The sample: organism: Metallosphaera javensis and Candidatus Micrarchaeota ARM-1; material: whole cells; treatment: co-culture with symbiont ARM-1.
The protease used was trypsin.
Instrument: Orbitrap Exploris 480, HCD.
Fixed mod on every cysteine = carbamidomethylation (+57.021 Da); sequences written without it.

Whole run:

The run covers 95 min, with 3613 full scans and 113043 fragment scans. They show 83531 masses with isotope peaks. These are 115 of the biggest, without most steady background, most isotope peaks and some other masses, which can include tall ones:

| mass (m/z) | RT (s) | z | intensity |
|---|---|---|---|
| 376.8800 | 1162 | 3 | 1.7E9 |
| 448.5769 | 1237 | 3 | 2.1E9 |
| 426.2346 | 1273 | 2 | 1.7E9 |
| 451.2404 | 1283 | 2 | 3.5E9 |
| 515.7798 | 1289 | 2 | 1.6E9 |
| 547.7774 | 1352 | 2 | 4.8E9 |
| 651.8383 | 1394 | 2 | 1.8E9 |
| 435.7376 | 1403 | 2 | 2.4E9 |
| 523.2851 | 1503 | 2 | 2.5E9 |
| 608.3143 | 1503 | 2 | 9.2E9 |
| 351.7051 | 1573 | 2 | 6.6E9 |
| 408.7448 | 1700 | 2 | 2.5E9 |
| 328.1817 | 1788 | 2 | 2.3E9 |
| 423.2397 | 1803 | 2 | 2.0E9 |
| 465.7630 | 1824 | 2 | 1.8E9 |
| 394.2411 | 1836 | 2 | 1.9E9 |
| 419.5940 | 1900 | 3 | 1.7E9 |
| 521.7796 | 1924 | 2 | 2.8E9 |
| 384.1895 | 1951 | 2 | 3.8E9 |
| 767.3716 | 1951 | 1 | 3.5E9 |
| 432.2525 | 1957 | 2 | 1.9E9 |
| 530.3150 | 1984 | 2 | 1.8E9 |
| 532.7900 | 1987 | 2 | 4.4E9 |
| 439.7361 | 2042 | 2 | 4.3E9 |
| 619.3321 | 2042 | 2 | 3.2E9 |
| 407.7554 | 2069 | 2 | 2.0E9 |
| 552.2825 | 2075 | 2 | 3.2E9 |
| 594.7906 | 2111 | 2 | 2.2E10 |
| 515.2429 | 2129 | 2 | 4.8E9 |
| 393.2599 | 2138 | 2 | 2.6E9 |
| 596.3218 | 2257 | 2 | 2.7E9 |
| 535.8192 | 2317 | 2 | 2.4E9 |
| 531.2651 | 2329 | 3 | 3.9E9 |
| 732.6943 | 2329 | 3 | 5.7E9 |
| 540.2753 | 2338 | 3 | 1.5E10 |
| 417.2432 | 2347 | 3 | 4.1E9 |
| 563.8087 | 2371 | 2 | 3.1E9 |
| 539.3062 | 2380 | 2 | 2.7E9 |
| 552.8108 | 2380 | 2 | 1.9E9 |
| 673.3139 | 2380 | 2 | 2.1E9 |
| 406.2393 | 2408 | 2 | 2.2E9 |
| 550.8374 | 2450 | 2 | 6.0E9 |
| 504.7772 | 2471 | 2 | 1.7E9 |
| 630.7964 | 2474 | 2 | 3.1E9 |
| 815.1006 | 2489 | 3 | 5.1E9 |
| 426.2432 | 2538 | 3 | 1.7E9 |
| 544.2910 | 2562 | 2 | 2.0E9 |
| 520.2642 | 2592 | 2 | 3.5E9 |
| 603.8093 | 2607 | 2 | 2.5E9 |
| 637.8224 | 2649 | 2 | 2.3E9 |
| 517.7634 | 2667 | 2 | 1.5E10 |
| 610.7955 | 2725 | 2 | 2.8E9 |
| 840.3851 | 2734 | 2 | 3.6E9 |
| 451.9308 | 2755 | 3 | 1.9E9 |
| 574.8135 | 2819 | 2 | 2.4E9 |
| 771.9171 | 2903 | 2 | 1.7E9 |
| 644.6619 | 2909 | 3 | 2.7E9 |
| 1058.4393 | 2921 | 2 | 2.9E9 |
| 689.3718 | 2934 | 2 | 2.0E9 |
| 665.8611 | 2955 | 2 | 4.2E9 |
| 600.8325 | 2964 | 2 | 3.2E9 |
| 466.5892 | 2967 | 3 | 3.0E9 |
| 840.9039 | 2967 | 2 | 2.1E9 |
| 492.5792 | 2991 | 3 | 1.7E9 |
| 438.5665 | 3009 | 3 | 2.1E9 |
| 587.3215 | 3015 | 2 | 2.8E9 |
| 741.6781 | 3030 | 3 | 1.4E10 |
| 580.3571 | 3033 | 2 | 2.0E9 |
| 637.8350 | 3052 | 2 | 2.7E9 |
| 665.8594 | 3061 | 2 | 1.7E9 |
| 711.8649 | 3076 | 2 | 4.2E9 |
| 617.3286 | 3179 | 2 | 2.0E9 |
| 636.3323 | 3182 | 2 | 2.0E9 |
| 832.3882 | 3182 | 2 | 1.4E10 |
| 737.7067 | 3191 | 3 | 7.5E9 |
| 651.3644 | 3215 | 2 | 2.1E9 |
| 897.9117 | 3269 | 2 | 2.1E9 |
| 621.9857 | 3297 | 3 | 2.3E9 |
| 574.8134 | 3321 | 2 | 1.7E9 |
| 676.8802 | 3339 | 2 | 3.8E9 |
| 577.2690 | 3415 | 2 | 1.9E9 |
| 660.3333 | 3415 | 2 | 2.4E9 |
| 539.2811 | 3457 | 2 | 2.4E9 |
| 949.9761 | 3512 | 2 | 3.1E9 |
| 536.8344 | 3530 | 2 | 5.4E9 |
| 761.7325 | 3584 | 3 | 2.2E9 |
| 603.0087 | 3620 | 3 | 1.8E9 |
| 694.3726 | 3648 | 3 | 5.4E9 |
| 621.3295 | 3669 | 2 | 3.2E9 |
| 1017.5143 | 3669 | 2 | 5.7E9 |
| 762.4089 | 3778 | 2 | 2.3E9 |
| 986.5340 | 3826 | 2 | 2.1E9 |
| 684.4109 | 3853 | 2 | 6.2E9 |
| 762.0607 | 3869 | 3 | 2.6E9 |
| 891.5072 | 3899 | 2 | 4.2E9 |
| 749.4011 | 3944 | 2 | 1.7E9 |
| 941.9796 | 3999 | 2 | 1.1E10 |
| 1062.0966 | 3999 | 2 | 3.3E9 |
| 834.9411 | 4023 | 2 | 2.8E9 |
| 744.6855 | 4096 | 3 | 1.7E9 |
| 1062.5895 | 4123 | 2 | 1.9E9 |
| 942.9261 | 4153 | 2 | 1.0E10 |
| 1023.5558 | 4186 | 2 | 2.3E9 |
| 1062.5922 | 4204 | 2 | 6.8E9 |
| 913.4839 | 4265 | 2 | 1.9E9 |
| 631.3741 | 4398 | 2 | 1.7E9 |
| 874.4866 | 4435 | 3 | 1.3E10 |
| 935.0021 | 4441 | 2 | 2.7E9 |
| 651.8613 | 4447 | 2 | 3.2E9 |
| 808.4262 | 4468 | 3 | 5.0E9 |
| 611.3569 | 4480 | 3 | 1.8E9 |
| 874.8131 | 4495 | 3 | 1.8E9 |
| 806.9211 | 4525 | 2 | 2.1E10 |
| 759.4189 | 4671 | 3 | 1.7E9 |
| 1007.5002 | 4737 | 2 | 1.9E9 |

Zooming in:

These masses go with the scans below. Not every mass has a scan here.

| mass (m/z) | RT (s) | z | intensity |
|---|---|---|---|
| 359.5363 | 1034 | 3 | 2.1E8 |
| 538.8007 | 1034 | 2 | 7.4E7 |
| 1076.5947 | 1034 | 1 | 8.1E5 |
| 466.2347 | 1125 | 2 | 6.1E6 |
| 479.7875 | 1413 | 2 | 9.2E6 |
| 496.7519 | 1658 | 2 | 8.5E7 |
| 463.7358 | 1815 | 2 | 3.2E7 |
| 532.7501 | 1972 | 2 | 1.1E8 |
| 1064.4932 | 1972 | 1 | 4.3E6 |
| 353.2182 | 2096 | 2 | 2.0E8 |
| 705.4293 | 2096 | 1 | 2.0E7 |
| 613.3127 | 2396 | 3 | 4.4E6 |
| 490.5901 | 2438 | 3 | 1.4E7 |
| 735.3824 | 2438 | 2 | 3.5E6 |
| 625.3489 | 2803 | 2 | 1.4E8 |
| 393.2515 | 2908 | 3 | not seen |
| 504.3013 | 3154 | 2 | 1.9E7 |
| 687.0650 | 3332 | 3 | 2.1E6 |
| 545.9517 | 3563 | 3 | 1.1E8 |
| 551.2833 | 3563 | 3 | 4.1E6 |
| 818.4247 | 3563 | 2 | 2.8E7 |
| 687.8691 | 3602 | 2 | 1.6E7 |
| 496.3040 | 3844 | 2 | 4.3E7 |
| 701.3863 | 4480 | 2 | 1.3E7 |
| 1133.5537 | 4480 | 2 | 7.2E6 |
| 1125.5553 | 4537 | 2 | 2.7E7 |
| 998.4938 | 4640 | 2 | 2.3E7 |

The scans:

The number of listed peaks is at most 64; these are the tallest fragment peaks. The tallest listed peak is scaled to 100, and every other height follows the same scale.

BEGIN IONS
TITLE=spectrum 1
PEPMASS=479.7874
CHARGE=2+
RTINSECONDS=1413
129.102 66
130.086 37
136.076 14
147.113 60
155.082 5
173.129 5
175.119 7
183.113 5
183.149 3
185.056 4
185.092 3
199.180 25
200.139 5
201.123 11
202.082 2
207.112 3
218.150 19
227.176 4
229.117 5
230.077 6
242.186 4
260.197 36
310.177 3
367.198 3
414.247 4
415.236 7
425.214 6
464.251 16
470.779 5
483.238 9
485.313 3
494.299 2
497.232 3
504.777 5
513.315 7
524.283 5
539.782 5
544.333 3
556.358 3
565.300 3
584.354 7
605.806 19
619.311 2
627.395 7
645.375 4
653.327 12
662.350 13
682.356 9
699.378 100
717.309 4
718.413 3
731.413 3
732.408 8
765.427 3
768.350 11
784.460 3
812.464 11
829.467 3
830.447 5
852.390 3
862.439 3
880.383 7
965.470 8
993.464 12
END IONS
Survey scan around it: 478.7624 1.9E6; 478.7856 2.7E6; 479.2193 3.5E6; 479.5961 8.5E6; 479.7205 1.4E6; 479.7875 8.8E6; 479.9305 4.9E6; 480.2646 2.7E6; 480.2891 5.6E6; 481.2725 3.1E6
Annotated peaks: y1 +K = 147.113, y2 +L = 260.197, b4 = 414.247, b5 +V = 513.315, b6 +A = 584.354, b7 +D = 699.378, b8 +L = 812.464, y1-H2O = 129.102, y1-NH3 = 130.086, y2-H2O = 242.186, y8-H2O = 784.460, b7-NH3 = 682.356, a6 = 556.358, precursor-H2O 2+ = 470.779, VT-CO internal = 173.129, VT-H2O internal = 183.113, VT internal = 201.123, DL internal = 229.117
Suggested sequence: RGVTVADLK - 98%

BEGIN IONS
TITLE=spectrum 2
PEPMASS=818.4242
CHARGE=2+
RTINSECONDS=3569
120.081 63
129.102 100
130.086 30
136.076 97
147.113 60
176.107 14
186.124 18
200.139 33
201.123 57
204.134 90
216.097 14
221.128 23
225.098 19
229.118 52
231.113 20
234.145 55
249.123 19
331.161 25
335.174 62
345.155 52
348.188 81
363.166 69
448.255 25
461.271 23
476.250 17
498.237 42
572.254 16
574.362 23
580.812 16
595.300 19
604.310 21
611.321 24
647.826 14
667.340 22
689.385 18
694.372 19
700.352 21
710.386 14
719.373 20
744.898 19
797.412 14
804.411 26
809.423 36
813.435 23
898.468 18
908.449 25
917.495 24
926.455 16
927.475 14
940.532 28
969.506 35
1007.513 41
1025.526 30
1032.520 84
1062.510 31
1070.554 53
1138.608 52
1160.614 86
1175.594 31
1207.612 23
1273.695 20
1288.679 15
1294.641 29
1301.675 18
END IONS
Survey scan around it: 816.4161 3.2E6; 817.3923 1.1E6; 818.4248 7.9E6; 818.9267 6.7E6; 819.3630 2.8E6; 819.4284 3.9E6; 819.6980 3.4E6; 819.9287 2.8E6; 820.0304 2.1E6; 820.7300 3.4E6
Annotated peaks: y1 +K = 147.113, y2 +G = 204.134, y3 +M = 335.174, y4 +Y = 498.237, y5 +L = 611.321, y6 +V = 710.386, y8 +ST = 898.468, y9 +A = 969.506, y10 +T = 1070.554, y11 +H = 1207.612, y11 2+ = 604.310, y12 +S = 1294.641, y12 2+ = 647.826, b2 +DL = 229.118, b6 = 667.340, b9 +AST = 926.455, b10 +V = 1025.526, b11 +L = 1138.608, b12 +Y = 1301.675, y1-H2O = 129.102, y1-NH3 = 130.086, y2-H2O = 186.124, y9-H2O 2+ = 476.250, y11-H2O 2+ = 595.300, b9-H2O = 908.449, b10-H2O = 1007.513, a2 = 201.123, precursor-H2O 2+ = 809.423, SH internal = 225.098, Y immonium = 136.076
Suggested sequence: DLLSHTASTVLYMGK - 99%

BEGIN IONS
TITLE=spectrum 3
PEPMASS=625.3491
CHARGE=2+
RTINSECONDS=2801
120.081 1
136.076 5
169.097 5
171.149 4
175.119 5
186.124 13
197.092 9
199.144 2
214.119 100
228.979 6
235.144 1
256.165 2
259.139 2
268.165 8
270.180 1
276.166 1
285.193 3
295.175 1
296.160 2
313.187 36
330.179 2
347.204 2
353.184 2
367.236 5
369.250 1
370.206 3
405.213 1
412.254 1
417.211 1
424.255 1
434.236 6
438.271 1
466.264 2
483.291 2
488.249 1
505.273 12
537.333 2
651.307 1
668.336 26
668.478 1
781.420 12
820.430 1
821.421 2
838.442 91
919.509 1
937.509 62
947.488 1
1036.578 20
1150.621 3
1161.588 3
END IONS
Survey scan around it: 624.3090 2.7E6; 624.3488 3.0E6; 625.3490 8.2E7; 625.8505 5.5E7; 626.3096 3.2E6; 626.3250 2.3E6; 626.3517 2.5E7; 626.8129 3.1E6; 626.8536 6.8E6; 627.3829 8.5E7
Annotated peaks: y1 +R = 175.119, y2 +T = 276.166, y3 +A = 347.204, y4 +S = 434.236, y5 +A = 505.273, y6 +Y = 668.336, y7 +I = 781.420, y8 +G = 838.442, y9 +V = 937.509, y10 +V = 1036.578, y11 +N = 1150.621, b2 +VN = 214.119, b3 +V = 313.187, b4 +V = 412.254, y2-NH3 = 259.139, y3-NH3 = 330.179, y4-NH3 = 417.211, y5-NH3 = 488.249, y6-NH3 = 651.307, y8-H2O = 820.430, y8-NH3 = 821.421, b2-NH3 = 197.092, b3-H2O = 295.175, b3-NH3 = 296.160, a2 = 186.124, a3 = 285.193, VV-CO internal = 171.149, VV internal = 199.144, VVG internal = 256.165, VGI internal = 270.180, VVGI internal = 369.250, NVVG internal = 370.206, GIYA internal = 405.213, Y immonium = 136.076
Suggested sequence: VNVVGIYASATR - 99%

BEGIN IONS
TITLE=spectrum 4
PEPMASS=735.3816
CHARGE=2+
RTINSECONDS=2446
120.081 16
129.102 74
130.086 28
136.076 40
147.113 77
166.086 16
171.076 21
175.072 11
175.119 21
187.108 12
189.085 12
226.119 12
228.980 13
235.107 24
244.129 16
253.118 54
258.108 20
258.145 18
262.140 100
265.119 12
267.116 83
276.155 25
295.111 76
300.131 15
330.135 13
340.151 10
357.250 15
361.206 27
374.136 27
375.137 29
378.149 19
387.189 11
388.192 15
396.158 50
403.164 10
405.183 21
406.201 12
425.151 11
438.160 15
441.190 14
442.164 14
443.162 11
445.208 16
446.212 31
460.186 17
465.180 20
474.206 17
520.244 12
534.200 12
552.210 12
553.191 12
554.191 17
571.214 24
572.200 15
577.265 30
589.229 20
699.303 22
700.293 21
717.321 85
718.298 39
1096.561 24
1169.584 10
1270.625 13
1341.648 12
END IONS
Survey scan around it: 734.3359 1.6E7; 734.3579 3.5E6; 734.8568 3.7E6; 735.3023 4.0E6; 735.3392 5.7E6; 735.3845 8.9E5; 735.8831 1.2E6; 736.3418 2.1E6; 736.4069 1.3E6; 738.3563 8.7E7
Annotated peaks: y1 +R = 175.119, y9 = 1096.561, y11 +SS = 1270.625, y12 +A = 1341.648, F immonium = 120.081, Y immonium = 136.076
Suggested sequence: KASSPGLCYIAFR - 70% or none of these - 30%

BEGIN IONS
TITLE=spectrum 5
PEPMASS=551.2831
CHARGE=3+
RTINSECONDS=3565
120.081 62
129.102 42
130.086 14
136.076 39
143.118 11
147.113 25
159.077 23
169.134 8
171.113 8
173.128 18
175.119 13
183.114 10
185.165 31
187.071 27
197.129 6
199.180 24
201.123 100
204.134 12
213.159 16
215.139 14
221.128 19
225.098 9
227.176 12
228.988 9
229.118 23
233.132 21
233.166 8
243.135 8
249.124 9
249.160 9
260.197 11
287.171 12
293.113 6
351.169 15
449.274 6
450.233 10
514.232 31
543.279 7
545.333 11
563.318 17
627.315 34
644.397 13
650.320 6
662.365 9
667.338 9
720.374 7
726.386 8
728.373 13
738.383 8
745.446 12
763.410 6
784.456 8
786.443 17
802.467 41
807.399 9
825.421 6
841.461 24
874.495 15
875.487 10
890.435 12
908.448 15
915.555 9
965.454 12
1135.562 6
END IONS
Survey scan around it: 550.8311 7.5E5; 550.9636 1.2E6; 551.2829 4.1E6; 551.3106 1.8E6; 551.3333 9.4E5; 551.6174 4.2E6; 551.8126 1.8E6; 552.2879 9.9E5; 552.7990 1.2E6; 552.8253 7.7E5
Relative to scan 2, this peptide measures about 15.99 Da heavier. Recurring here: scan 2's b2, b6, y1 and y2. Shifted by that mass: scan 2's y3 to 351.169, y4 to 514.232, y5 to 627.315, y6 to 726.386.
Annotated peaks: y1 +K = 147.113, y2 +G = 204.134, y3 +M[+15.9949] = 351.169, y4 +Y = 514.232, y5 +L = 627.315, y6 +V = 726.386, b2 +DL = 229.118, b6 = 667.338, b7 +A = 738.383, b8 +S = 825.421, y1-H2O = 129.102, y1-NH3 = 130.086, y3-CH4SO = 287.171, y4-CH4SO = 450.233, y5-CH4SO = 563.318, b7-H2O = 720.374, b8-H2O = 807.399, b9-H2O = 908.448, a2 = 201.123, Y immonium = 136.076
Suggested sequence: DLLSHTASTVLYM[+15.9949]GK - 99%
Another precursor seems to contribute: DALGTVADVIK (2+, m/z 551.31): b2 = 187.071, y2 = 260.197, y6 = 644.397, y7 = 745.446, y8 = 802.467, y9 = 915.555

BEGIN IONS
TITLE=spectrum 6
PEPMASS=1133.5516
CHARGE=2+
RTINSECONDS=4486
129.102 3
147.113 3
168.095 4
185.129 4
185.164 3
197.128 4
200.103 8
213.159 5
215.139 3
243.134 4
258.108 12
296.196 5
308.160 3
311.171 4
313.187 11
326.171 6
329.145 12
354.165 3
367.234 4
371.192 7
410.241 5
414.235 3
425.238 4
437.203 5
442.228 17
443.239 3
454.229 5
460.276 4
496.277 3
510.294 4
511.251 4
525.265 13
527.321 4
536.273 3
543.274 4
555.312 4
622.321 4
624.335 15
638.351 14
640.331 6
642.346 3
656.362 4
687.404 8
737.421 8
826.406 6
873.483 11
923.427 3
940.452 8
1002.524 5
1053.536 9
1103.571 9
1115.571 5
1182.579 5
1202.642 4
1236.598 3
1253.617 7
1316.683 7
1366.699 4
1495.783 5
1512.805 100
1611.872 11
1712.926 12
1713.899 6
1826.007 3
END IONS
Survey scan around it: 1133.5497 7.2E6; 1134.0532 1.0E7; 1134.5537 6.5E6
Annotated peaks: y1 +K = 147.113, y1-H2O = 129.102, y5-H2O = 527.321
Suggested sequence: GM[+15.9949]NEVSETYIVYGVYDIVAK - 60% or none of these - 40%

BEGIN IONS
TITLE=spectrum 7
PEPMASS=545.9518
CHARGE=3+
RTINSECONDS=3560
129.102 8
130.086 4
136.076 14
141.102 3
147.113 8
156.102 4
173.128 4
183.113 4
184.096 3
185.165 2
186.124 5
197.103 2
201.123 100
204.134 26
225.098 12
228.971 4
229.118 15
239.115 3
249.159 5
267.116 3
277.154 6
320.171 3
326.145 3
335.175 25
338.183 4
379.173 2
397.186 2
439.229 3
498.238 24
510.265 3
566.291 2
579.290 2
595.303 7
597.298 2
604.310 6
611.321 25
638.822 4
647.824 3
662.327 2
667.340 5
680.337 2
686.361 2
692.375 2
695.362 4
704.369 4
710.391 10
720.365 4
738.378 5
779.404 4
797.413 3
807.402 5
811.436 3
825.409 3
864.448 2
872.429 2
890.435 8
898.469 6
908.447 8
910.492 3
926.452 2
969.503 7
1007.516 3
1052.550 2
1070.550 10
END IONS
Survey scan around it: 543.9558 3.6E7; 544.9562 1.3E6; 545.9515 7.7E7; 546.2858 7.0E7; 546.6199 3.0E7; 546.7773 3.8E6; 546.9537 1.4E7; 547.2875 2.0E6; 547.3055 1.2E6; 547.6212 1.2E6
The same neutral mass as scan 2, in a different charge state and at about the same time. The peaks in common include that scan's y4, y5, y6, y8, y9, y10, y11 2+ and y12 2+.
Annotated peaks: y1 +K = 147.113, y2 +G = 204.134, y3 +M = 335.175, y4 +Y = 498.238, y5 +L = 611.321, y6 +V = 710.391, y7 +T = 811.436, y8 +S = 898.469, y9 +A = 969.503, y10 +T = 1070.550, y11 2+ +H = 604.310, y12 2+ +S = 647.824, y13 2+ +L = 704.369, b2 +DL = 229.118, b5 +LSH = 566.291, b6 +T = 667.340, b7 +A = 738.378, b8 +S = 825.409, b9 +T = 926.452, y1-H2O = 129.102, y1-NH3 = 130.086, y2-H2O = 186.124, y10-H2O = 1052.550, y11-H2O 2+ = 595.303, y12-H2O 2+ = 638.822, y13-H2O 2+ = 695.362, b7-H2O = 720.365, b8-H2O = 807.402, b9-H2O = 908.447, b10-H2O = 1007.516, a2 = 201.123, a8 = 797.413, SH-CO internal = 197.103, SH internal = 225.098, HT internal = 239.115, LY-CO internal = 249.159, LY internal = 277.154, LSH-H2O internal = 320.171, SHT internal = 326.145, LSH internal = 338.183, LSHT internal = 439.229, Y immonium = 136.076
Suggested sequence: DLLSHTASTVLYMGK - 99%

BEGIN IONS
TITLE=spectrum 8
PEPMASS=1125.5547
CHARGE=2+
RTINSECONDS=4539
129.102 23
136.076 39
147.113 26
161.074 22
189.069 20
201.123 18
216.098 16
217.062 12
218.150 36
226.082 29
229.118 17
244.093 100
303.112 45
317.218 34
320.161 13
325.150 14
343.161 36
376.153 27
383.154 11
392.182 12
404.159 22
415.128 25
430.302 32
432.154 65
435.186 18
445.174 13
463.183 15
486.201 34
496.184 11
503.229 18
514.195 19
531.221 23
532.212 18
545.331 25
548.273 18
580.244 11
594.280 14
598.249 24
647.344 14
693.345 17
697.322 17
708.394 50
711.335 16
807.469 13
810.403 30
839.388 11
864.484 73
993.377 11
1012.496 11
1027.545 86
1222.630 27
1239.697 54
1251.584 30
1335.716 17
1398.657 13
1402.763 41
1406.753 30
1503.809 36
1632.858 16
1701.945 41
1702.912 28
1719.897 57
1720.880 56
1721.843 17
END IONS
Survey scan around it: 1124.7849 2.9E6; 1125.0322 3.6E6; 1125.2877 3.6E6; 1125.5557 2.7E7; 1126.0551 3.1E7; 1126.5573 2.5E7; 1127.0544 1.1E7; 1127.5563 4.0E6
Annotated peaks: y1 +K = 147.113, y2 +A = 218.150, y3 +V = 317.218, y4 +I = 430.302, y5 +D = 545.331, y6 +Y = 708.394, y7 +V = 807.469, y8 +G = 864.484, y9 +Y = 1027.545, y11 +IV = 1239.697, y12 +Y = 1402.763, y13 +T = 1503.809, y14 +E = 1632.858, y15 +S = 1719.897, b2 +GM = 189.069, b3 +N = 303.112, b4 +E = 432.154, b5 +V = 531.221, y1-H2O = 129.102, y2-NH3 = 201.123, b4-NH3 = 415.128, b5-NH3 = 514.195, a2 = 161.074, a4 = 404.159, a5 = 503.229, NE-CO internal = 216.098, NE-H2O internal = 226.082, EV internal = 229.118, NE internal = 244.093, VYG internal = 320.161, NEV-H2O internal = 325.150, NEV internal = 343.161, YDI internal = 392.182, GVYD internal = 435.186, Y immonium = 136.076
Suggested sequence: GMNEVSETYIVYGVYDIVAK - 99%

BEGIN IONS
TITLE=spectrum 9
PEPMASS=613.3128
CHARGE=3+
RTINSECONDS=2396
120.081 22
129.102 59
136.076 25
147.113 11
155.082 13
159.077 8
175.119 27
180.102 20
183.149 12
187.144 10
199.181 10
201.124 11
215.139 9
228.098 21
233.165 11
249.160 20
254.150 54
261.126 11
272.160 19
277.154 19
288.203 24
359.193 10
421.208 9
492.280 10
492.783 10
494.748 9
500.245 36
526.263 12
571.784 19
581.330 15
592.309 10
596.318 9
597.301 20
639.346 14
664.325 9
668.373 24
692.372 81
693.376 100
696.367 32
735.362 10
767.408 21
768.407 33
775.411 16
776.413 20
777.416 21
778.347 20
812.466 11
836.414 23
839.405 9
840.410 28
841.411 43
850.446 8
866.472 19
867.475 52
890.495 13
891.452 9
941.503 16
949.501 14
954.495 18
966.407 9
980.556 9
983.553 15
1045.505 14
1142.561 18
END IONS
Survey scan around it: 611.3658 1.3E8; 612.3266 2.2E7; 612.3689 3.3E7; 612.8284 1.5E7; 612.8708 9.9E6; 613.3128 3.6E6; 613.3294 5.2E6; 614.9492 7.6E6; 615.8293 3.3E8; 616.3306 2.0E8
Annotated peaks: y1 +R = 175.119, y2 +L = 288.203, y6 = 778.347, y8 2+ +PI = 494.748, y9 +G = 1045.505, y10 +P = 1142.561, y10 2+ = 571.784, y15 2+ = 841.411, b4 = 500.245, b5 +P = 597.301, b6 +V = 696.367, b8 +PG = 850.446, b2-NH3 2+ = 120.081, b7-H2O = 775.411, a6 = 668.373, VPG internal = 254.150
Suggested sequence: RVEDPVPGPICTNDLR - 99%

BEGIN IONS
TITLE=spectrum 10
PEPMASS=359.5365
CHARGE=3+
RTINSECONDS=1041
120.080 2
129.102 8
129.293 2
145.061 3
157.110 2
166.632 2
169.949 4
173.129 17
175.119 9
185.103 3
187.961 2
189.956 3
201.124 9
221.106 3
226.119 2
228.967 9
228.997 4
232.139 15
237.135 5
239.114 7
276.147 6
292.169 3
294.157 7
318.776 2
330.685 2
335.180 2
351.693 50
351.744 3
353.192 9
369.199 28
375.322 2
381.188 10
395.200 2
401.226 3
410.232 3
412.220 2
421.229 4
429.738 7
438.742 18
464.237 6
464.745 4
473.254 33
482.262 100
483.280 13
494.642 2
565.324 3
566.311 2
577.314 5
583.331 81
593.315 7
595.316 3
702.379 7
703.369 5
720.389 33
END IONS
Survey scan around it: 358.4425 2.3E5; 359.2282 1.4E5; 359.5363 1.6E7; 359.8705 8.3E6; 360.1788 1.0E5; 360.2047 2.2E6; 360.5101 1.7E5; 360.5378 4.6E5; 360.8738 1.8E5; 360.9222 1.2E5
Annotated peaks: y1 +R = 175.119, y2 +G = 232.139, y3 +H = 369.199, y3 2+ = 185.103, y5 +TL = 583.331, y5 2+ = 292.169, y6 +H = 720.389, y7 2+ +V = 410.232, y8 2+ +G = 438.742, y9 2+ +S = 482.262, b2 +IS = 201.124, b6 = 595.316, y1-H2O = 157.110, y5-H2O = 565.324, y5-NH3 = 566.311, y6-H2O = 702.379, y6-NH3 = 703.369, y6-H2O 2+ = 351.693, y7-H2O 2+ = 401.226, y8-H2O 2+ = 429.738, y9-H2O 2+ = 473.254, b6-H2O = 577.314, a2 = 173.129, SG internal = 145.061, VH internal = 237.135, HT internal = 239.114, GVH internal = 294.157, SGVH internal = 381.188, GVHT internal = 395.200
Suggested sequence: ISGVHTLHGR - 99%

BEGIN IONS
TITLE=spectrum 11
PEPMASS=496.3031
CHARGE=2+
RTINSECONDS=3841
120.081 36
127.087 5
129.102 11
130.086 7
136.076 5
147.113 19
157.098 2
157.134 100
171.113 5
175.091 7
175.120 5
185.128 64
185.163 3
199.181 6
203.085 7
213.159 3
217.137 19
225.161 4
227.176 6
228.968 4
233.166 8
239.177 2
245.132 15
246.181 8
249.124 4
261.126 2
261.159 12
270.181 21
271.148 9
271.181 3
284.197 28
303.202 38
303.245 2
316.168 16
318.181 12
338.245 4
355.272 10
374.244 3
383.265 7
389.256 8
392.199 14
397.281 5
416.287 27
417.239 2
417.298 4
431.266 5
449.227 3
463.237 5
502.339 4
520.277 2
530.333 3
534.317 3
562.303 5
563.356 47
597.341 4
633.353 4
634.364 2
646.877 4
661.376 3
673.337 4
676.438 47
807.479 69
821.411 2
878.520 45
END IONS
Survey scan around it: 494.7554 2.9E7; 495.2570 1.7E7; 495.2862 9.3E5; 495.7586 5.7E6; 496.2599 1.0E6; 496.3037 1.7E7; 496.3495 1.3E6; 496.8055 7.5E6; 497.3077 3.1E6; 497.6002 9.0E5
Annotated peaks: y1 +K = 147.113, y2 +V = 246.181, y3 +G = 303.202, y4 +L = 416.287, y5 +F = 563.356, y6 +L = 676.438, y7 +M = 807.479, y8 +A = 878.520, b2 +LA = 185.128, b3 +M = 316.168, y1-H2O = 129.102, y1-NH3 = 130.086, a2 = 157.134, GV internal = 157.098, LG internal = 171.113, AM-CO internal = 175.091, AM internal = 203.085, ML-CO internal = 217.137, LF-CO internal = 233.166, ML internal = 245.132, LF internal = 261.159, LGV internal = 270.181, FLG internal = 318.181, LFL internal = 374.244, MLF internal = 392.199, LFLG internal = 431.266, AMLF internal = 463.237, F immonium = 120.081
Suggested sequence: LAMLFLGVK - 99%

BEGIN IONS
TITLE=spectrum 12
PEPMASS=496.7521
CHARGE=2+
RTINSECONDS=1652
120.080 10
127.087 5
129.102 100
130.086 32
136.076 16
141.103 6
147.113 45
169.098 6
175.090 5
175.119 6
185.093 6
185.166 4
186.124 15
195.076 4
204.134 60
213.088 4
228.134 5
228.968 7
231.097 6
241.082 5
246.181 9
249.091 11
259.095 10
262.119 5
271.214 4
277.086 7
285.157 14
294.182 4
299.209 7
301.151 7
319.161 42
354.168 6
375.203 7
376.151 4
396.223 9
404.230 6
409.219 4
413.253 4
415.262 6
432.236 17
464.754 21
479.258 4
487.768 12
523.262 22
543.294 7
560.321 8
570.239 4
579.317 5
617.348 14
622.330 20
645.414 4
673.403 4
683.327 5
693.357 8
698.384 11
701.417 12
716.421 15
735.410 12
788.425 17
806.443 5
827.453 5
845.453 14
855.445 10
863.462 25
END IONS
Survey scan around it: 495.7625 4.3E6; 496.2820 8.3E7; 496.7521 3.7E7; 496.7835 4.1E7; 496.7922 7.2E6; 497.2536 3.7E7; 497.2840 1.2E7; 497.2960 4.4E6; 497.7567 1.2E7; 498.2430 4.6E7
Annotated peaks: y1 +K = 147.113, y2 +V = 246.181, y5 +EEI = 617.348, y6 +V = 716.421, y7 +E = 845.453, b2 +M[+15.9949]E = 277.086, b3 +V = 376.151, y1-H2O = 129.102, y1-NH3 = 130.086, y7-H2O = 827.453, b2-CH4SO = 213.088, b5-CH4SO = 570.239, b6-CH4SO = 683.327, a2 = 249.091, precursor-CH4SO 2+ = 464.754
Suggested sequence: M[+15.9949]EVEEIVK - 99%

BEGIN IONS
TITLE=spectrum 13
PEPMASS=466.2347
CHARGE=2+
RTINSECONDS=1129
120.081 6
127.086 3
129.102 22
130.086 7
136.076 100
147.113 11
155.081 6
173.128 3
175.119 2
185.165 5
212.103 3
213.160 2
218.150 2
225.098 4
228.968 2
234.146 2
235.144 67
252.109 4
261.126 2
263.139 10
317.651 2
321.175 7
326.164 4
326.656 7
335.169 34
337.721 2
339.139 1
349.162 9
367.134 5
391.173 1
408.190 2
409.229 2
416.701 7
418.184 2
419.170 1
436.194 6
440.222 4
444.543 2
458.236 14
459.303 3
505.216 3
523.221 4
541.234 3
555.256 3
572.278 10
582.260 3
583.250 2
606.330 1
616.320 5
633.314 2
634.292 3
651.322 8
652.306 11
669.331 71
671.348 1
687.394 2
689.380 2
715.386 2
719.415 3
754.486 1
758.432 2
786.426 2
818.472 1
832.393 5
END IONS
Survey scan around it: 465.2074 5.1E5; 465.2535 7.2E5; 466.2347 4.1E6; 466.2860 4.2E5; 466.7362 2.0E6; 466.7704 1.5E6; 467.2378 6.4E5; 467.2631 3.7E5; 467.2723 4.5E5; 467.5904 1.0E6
Annotated peaks: y1 +K = 147.113, y2 +S = 234.146, y3 +S = 321.175, y4 +H = 458.236, y5 +N = 572.278, y6 +P = 669.331, y6 2+ = 335.169, y7 +Y = 832.393, y7 2+ = 416.701, b2 +VY = 263.139, y1-H2O = 129.102, y1-NH3 = 130.086, y4-H2O = 440.222, y5-NH3 = 555.256, y6-H2O = 651.322, y6-NH3 = 652.306, y6-H2O 2+ = 326.164, y6-NH3 2+ = 326.656, y7-NH3 2+ = 408.190, a2 = 235.144, PN internal = 212.103, HS internal = 225.098, NH internal = 252.109, YP internal = 261.126, NHS internal = 339.139, PNH internal = 349.162, PNHS internal = 436.194, Y immonium = 136.076
Suggested sequence: VYPNHSSK - 99%

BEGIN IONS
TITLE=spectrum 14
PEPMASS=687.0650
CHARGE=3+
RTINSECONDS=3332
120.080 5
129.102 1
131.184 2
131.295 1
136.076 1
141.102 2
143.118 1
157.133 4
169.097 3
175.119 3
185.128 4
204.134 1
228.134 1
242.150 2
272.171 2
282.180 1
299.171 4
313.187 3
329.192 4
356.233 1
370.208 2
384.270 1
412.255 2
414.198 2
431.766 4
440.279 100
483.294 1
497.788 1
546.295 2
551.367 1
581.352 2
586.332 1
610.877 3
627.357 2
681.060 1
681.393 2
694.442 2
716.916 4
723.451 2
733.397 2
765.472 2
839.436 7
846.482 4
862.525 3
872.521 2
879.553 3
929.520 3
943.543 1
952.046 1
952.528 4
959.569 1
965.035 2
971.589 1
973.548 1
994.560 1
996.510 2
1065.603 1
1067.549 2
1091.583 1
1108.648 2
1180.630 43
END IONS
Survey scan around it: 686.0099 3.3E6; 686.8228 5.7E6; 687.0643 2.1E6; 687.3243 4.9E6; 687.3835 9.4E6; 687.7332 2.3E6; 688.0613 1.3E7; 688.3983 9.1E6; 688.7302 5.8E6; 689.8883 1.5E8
Annotated peaks: y1 +R = 175.119, y3 +PG = 329.192, y6 2+ +LLR = 356.233, y8 +PA = 879.553, y8 2+ = 440.279, y9 2+ +D = 497.788, y11 2+ +II = 610.877, y13 2+ +PD = 716.916, y18 2+ = 973.548, b2 +IA = 185.128, b6 = 627.357, b8 +PD = 839.436, b9 +I = 952.528, b10 +I = 1065.603, b11 +D = 1180.630, y5-NH3 = 581.352, y7-NH3 = 765.472, y8-NH3 = 862.525, y8-NH3 2+ = 431.766, y17-NH3 2+ = 929.520, y18-NH3 2+ = 965.035, a2 = 157.133, precursor-H2O 3+ = 681.060, precursor-NH3 3+ = 681.393, PA-CO internal = 141.102, PA internal = 169.097, PAL internal = 282.180, PALLR internal = 551.367
Suggested sequence: IAATNRPDIIDPALLRPGR - 70% or IAATNRPDILDPALLRPGR - 30%
These differ only by I and L, which have the same mass.

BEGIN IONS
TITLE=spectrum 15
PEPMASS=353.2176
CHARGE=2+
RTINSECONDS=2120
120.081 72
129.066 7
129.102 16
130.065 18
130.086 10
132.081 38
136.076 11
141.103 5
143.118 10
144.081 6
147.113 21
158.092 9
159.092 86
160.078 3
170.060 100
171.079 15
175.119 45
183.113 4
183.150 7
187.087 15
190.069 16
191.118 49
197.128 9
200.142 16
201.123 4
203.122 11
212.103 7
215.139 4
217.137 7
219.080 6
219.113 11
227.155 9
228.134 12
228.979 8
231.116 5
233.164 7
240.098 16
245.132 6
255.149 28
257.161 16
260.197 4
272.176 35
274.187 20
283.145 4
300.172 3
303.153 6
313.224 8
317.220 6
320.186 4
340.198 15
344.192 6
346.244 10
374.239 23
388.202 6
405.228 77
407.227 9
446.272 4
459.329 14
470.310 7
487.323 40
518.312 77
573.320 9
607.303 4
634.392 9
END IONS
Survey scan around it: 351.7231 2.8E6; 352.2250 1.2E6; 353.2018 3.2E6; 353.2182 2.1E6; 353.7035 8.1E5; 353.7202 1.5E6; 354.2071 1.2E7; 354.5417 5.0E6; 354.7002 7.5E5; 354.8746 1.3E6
Annotated peaks: y1 +K = 147.113, y2 +L = 260.197, y3 +G = 317.220, y4 +G = 374.239, y5 +L = 487.323, y6 +F = 634.392, b2 +AF = 219.113, y1-H2O = 129.102, y1-NH3 = 130.086, a2 = 191.118, LGG internal = 228.134, F immonium = 120.081
Suggested sequence: AFLGGLK - 99%

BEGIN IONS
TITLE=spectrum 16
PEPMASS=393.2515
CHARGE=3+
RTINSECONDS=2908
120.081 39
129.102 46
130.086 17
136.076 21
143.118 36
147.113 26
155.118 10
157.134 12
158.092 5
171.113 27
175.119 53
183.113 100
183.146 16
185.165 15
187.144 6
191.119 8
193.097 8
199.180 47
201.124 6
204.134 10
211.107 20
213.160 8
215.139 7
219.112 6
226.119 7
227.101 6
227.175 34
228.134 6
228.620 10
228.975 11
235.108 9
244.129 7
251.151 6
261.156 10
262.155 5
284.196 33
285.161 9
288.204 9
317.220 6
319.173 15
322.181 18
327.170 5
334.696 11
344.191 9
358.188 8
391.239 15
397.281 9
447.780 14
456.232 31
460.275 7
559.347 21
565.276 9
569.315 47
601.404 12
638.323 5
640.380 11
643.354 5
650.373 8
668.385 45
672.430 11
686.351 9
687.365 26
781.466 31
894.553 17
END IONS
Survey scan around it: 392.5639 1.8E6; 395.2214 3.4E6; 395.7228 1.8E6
Annotated peaks: y1 +R = 175.119, y3 +GS = 319.173, y4 +H = 456.232, y4 2+ = 228.620, y5 +L = 569.315, y5 2+ = 285.161, y6 +V = 668.385, y6 2+ = 334.696, y7 +L = 781.466, y7 2+ = 391.239, y8 +L = 894.553, y8 2+ = 447.780, b2 +IG = 171.113, b3 +I = 284.196, b4 +L = 397.281, y1-NH3 = 158.092, y6-H2O = 650.373, a2 = 143.118
Suggested sequence: IGILLVLHGSR - 99%

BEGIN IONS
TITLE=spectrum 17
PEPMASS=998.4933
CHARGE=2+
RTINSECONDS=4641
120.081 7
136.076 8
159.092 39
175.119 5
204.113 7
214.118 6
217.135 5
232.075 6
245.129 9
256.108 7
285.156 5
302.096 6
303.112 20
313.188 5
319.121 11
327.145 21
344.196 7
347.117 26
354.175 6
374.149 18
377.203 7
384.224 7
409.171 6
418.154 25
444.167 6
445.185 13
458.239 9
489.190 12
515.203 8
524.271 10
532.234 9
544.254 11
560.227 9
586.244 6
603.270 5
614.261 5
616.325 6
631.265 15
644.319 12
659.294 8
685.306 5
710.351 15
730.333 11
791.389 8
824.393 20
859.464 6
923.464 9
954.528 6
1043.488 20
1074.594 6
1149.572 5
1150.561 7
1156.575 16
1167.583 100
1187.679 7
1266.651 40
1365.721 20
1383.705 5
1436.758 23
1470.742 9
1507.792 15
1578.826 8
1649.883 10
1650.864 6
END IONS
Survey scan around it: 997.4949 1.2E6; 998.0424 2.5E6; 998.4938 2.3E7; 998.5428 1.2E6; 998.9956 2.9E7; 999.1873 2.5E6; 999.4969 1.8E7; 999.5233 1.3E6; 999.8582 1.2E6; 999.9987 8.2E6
Annotated peaks: y3 +TEK = 377.203, y4 +F = 524.271, y5 +W = 710.351, y6 +N = 824.393, y7 +V = 923.464, y9 +PF = 1167.583, y10 +V = 1266.651, y11 +V = 1365.721, y12 +A = 1436.758, y13 +A = 1507.792, y14 +A = 1578.826, b2 +WC = 347.117, b3 +A = 418.154, b4 +A = 489.190, b5 +A = 560.227, b6 +A = 631.265, b7 +V = 730.333, y9-H2O = 1149.572, y9-NH3 = 1150.561, a2 = 319.121, a5 = 532.234, a6 = 603.270, VN internal = 214.118, PF-CO internal = 217.135, CA internal = 232.075, PF internal = 245.129, AAAA internal = 285.156, CAA internal = 303.112, AAAV internal = 313.188, VPF internal = 344.196, CAAA internal = 374.149, PFVN internal = 458.239, PFVNW internal = 644.319, PFVNWF internal = 791.389, F immonium = 120.081, W immonium = 159.092
Suggested sequence: WCAAAAVVPFVNWFTEK - 99%

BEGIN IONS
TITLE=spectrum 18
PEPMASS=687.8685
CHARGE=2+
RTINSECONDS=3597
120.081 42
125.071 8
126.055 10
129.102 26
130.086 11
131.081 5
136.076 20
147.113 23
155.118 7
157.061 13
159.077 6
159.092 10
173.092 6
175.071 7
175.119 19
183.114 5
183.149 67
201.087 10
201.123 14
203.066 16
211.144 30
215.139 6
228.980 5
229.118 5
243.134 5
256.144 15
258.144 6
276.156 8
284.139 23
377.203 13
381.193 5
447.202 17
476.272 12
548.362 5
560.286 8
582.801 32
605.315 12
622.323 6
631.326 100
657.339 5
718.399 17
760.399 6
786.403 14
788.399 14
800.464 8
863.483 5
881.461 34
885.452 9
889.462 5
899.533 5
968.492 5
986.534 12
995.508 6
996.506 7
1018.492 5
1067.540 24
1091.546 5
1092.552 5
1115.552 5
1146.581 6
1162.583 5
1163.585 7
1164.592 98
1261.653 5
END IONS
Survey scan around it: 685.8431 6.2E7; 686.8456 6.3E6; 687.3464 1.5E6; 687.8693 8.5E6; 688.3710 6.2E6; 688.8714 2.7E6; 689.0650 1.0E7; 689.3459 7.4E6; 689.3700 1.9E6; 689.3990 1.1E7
Annotated peaks: y1 +K = 147.113, y2 +E = 276.156, y3 +T = 377.203, y4 +V = 476.272, y5 +E = 605.315, y6 +L = 718.399, y7 +Y = 881.461, y8 +W = 1067.540, y9 +P = 1164.592, y9 2+ = 582.801, y10 +P = 1261.653, y10 2+ = 631.326, b2 +LP = 211.144, b5 +PWY = 657.339, y1-H2O = 129.102, y1-NH3 = 130.086, y2-H2O = 258.144, y9-H2O = 1146.581, y10-H2O 2+ = 622.323, a2 = 183.149, VT-H2O internal = 183.114, VT internal = 201.123, LE-CO internal = 215.139, EV internal = 229.118, LE internal = 243.134, PW-CO internal = 256.144, PW internal = 284.139, PPW internal = 381.193, PWY internal = 447.202, PWYL internal = 560.286, PWYLEV internal = 788.399, Y immonium = 136.076, W immonium = 159.092
Suggested sequence: LPPWYLEVTEK - 99%

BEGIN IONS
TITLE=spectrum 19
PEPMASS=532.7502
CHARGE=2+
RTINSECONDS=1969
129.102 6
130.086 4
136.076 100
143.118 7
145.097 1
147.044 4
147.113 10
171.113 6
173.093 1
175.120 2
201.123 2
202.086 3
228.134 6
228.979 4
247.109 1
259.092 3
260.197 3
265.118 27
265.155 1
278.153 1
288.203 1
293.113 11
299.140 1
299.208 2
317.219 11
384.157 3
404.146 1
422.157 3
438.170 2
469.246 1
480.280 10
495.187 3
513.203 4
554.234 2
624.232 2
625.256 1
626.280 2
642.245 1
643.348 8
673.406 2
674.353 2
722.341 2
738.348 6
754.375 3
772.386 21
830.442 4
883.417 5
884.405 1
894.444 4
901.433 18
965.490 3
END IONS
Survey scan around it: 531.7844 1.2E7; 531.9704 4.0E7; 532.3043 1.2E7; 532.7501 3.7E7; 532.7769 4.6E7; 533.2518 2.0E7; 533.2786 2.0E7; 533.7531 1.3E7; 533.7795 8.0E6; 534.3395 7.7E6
Annotated peaks: y1 +K = 147.113, y2 +I = 260.197, y3 +G = 317.219, y4 +Y = 480.280, y5 +Y = 643.348, y6 +E = 772.386, y7 +E = 901.433, b2 +YE = 293.113, b3 +E = 422.157, y1-H2O = 129.102, y1-NH3 = 130.086, y3-H2O = 299.208, y6-H2O = 754.375, y7-H2O = 883.417, y7-NH3 = 884.405, b3-H2O = 404.146, a2 = 265.118, GI-CO internal = 143.118, GI internal = 171.113, EE internal = 259.092, YYG internal = 384.157, Y immonium = 136.076
Suggested sequence: YEEYYGIK - 99%

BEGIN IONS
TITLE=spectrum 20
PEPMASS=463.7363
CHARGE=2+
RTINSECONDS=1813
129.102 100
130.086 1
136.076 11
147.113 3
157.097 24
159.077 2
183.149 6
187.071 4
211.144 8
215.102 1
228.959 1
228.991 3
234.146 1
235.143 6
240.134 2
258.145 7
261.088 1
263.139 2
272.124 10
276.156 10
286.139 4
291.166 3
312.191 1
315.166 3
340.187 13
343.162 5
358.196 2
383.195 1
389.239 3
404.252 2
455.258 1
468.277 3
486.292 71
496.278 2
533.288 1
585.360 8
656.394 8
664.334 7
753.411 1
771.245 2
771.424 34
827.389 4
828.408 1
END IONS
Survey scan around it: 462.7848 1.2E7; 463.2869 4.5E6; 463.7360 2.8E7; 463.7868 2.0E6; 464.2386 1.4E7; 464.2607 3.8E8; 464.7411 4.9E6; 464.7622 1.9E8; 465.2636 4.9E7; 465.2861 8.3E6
Annotated peaks: nothing assigned
Suggested sequence: no peptide assigned

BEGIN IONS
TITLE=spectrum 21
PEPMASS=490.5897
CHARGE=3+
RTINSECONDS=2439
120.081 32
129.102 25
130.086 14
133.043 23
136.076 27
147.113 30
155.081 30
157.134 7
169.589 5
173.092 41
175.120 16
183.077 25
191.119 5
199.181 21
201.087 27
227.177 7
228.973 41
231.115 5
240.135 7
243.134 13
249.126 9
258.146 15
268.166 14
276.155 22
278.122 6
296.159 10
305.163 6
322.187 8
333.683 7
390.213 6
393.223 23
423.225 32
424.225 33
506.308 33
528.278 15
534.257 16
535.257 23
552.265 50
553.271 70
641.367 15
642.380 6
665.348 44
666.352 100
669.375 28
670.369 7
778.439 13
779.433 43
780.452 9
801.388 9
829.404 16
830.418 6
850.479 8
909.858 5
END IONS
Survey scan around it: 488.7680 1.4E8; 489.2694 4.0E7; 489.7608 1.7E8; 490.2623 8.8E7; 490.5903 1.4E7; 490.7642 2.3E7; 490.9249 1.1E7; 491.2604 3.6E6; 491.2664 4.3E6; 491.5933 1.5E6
Annotated peaks: y1 +R = 175.120, y2 +F = 322.187, y3 +A = 393.223, y4 +I = 506.308, y5 +Y = 669.375, y6 +C = 829.404, b6 = 528.278, b7 +L = 641.367, b8 +C = 801.388, y2-NH3 = 305.163, PGL internal = 268.166, F immonium = 120.081, C(cam) immonium = 133.043, Y immonium = 136.076
Suggested sequence: KASSPGLCYIAFR - 98%

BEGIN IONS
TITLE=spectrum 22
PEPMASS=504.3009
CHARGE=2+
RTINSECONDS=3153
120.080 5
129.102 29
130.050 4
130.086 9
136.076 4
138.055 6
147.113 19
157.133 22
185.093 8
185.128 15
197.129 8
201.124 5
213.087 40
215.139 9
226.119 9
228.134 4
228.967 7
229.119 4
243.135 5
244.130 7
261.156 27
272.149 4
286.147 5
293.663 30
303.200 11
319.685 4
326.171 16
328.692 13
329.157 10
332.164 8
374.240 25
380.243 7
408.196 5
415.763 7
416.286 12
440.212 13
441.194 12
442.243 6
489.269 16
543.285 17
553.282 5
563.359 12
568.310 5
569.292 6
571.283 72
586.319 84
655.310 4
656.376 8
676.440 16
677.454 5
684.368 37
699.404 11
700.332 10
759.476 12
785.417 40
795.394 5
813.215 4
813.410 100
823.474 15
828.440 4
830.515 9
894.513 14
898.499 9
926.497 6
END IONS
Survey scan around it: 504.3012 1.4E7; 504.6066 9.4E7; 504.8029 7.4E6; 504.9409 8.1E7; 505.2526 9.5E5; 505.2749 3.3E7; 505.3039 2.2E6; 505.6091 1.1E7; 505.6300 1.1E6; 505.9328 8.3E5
Against scan 11, this peptide measures about 16.00 Da heavier. Recurring here: that scan's b2, y1, y3, y4, y5 and y6. Shifted by that mass: scan 11's b3 to 332.164, y7 to 823.474, y8 to 894.513.
Annotated peaks: y1 +K = 147.113, y3 +GV = 303.200, y4 +L = 416.286, y5 +F = 563.359, y6 +L = 676.440, y7 +M[+15.9949] = 823.474, y8 +A = 894.513, b2 +LA = 185.128, b3 +M[+15.9949] = 332.164, y1-H2O = 129.102, y1-NH3 = 130.086, y7-CH4SO = 759.476, y8-CH4SO = 830.515, a2 = 157.133, F immonium = 120.080
Suggested sequence: LAM[+15.9949]LFLGVK - 99%

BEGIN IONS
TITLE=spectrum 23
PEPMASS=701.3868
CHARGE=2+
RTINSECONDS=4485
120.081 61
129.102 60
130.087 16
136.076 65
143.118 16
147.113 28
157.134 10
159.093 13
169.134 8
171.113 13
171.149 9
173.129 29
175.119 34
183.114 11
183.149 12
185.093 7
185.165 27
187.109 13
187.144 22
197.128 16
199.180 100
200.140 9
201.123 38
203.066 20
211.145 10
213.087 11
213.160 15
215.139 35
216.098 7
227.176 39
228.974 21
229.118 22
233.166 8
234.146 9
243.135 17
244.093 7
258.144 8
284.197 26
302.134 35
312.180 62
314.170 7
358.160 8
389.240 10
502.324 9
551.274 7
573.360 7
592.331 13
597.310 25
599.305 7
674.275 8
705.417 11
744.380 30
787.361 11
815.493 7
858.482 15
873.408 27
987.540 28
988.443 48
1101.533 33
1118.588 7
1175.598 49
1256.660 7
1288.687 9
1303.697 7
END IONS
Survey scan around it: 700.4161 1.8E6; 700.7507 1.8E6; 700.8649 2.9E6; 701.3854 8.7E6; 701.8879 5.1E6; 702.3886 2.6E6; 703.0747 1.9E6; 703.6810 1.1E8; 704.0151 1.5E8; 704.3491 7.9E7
Annotated peaks: y1 +K = 147.113, y3 +IE = 389.240, y4 +I = 502.324, y5 +A = 573.360, y7 +LE = 815.493, y9 +GD = 987.540, y11 +GM = 1175.598, y12 +L = 1288.687, b2 +IL = 227.176, b3 +G = 284.197, y1-H2O = 129.102, y1-NH3 = 130.087, y2-H2O = 258.144, y10-NH3 2+ = 551.274, a2 = 199.180, LEA internal = 314.170, DLE internal = 358.160
Suggested sequence: ILGMGDLEAIIEK - 99%

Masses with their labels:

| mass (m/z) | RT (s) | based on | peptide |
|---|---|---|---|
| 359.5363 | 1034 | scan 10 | ISGVHTLHGR |
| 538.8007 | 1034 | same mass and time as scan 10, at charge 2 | ISGVHTLHGR |
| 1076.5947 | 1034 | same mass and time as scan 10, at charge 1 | ISGVHTLHGR |
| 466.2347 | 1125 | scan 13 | VYPNHSSK |
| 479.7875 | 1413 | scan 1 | RGVTVADLK |
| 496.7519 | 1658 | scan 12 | M[+15.9949]EVEEIVK |
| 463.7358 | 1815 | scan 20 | unknown |
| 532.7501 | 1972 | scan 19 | YEEYYGIK |
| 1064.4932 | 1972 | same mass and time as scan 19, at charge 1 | YEEYYGIK |
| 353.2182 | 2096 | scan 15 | AFLGGLK |
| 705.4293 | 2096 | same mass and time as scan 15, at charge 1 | AFLGGLK |
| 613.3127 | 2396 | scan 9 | RVEDPVPGPICTNDLR |
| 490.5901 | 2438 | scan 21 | KASSPGLCYIAFR |
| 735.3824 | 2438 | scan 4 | KASSPGLCYIAFR (uncertain) |
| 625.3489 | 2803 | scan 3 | VNVVGIYASATR |
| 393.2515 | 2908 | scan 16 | IGILLVLHGSR |
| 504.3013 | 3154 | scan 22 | LAM[+15.9949]LFLGVK |
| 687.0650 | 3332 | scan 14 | IAATNRPDIIDPALLRPGR (I or L uncertain) |
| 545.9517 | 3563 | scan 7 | DLLSHTASTVLYMGK |
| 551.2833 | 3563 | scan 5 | DLLSHTASTVLYM[+15.9949]GK |
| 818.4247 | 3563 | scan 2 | DLLSHTASTVLYMGK |
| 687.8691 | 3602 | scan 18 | LPPWYLEVTEK |
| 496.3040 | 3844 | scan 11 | LAMLFLGVK |
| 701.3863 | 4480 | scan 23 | ILGMGDLEAIIEK |
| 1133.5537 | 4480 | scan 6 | GM[+15.9949]NEVSETYIVYGVYDIVAK (uncertain) |
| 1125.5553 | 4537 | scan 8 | GMNEVSETYIVYGVYDIVAK |
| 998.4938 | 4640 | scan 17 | WCAAAAVVPFVNWFTEK |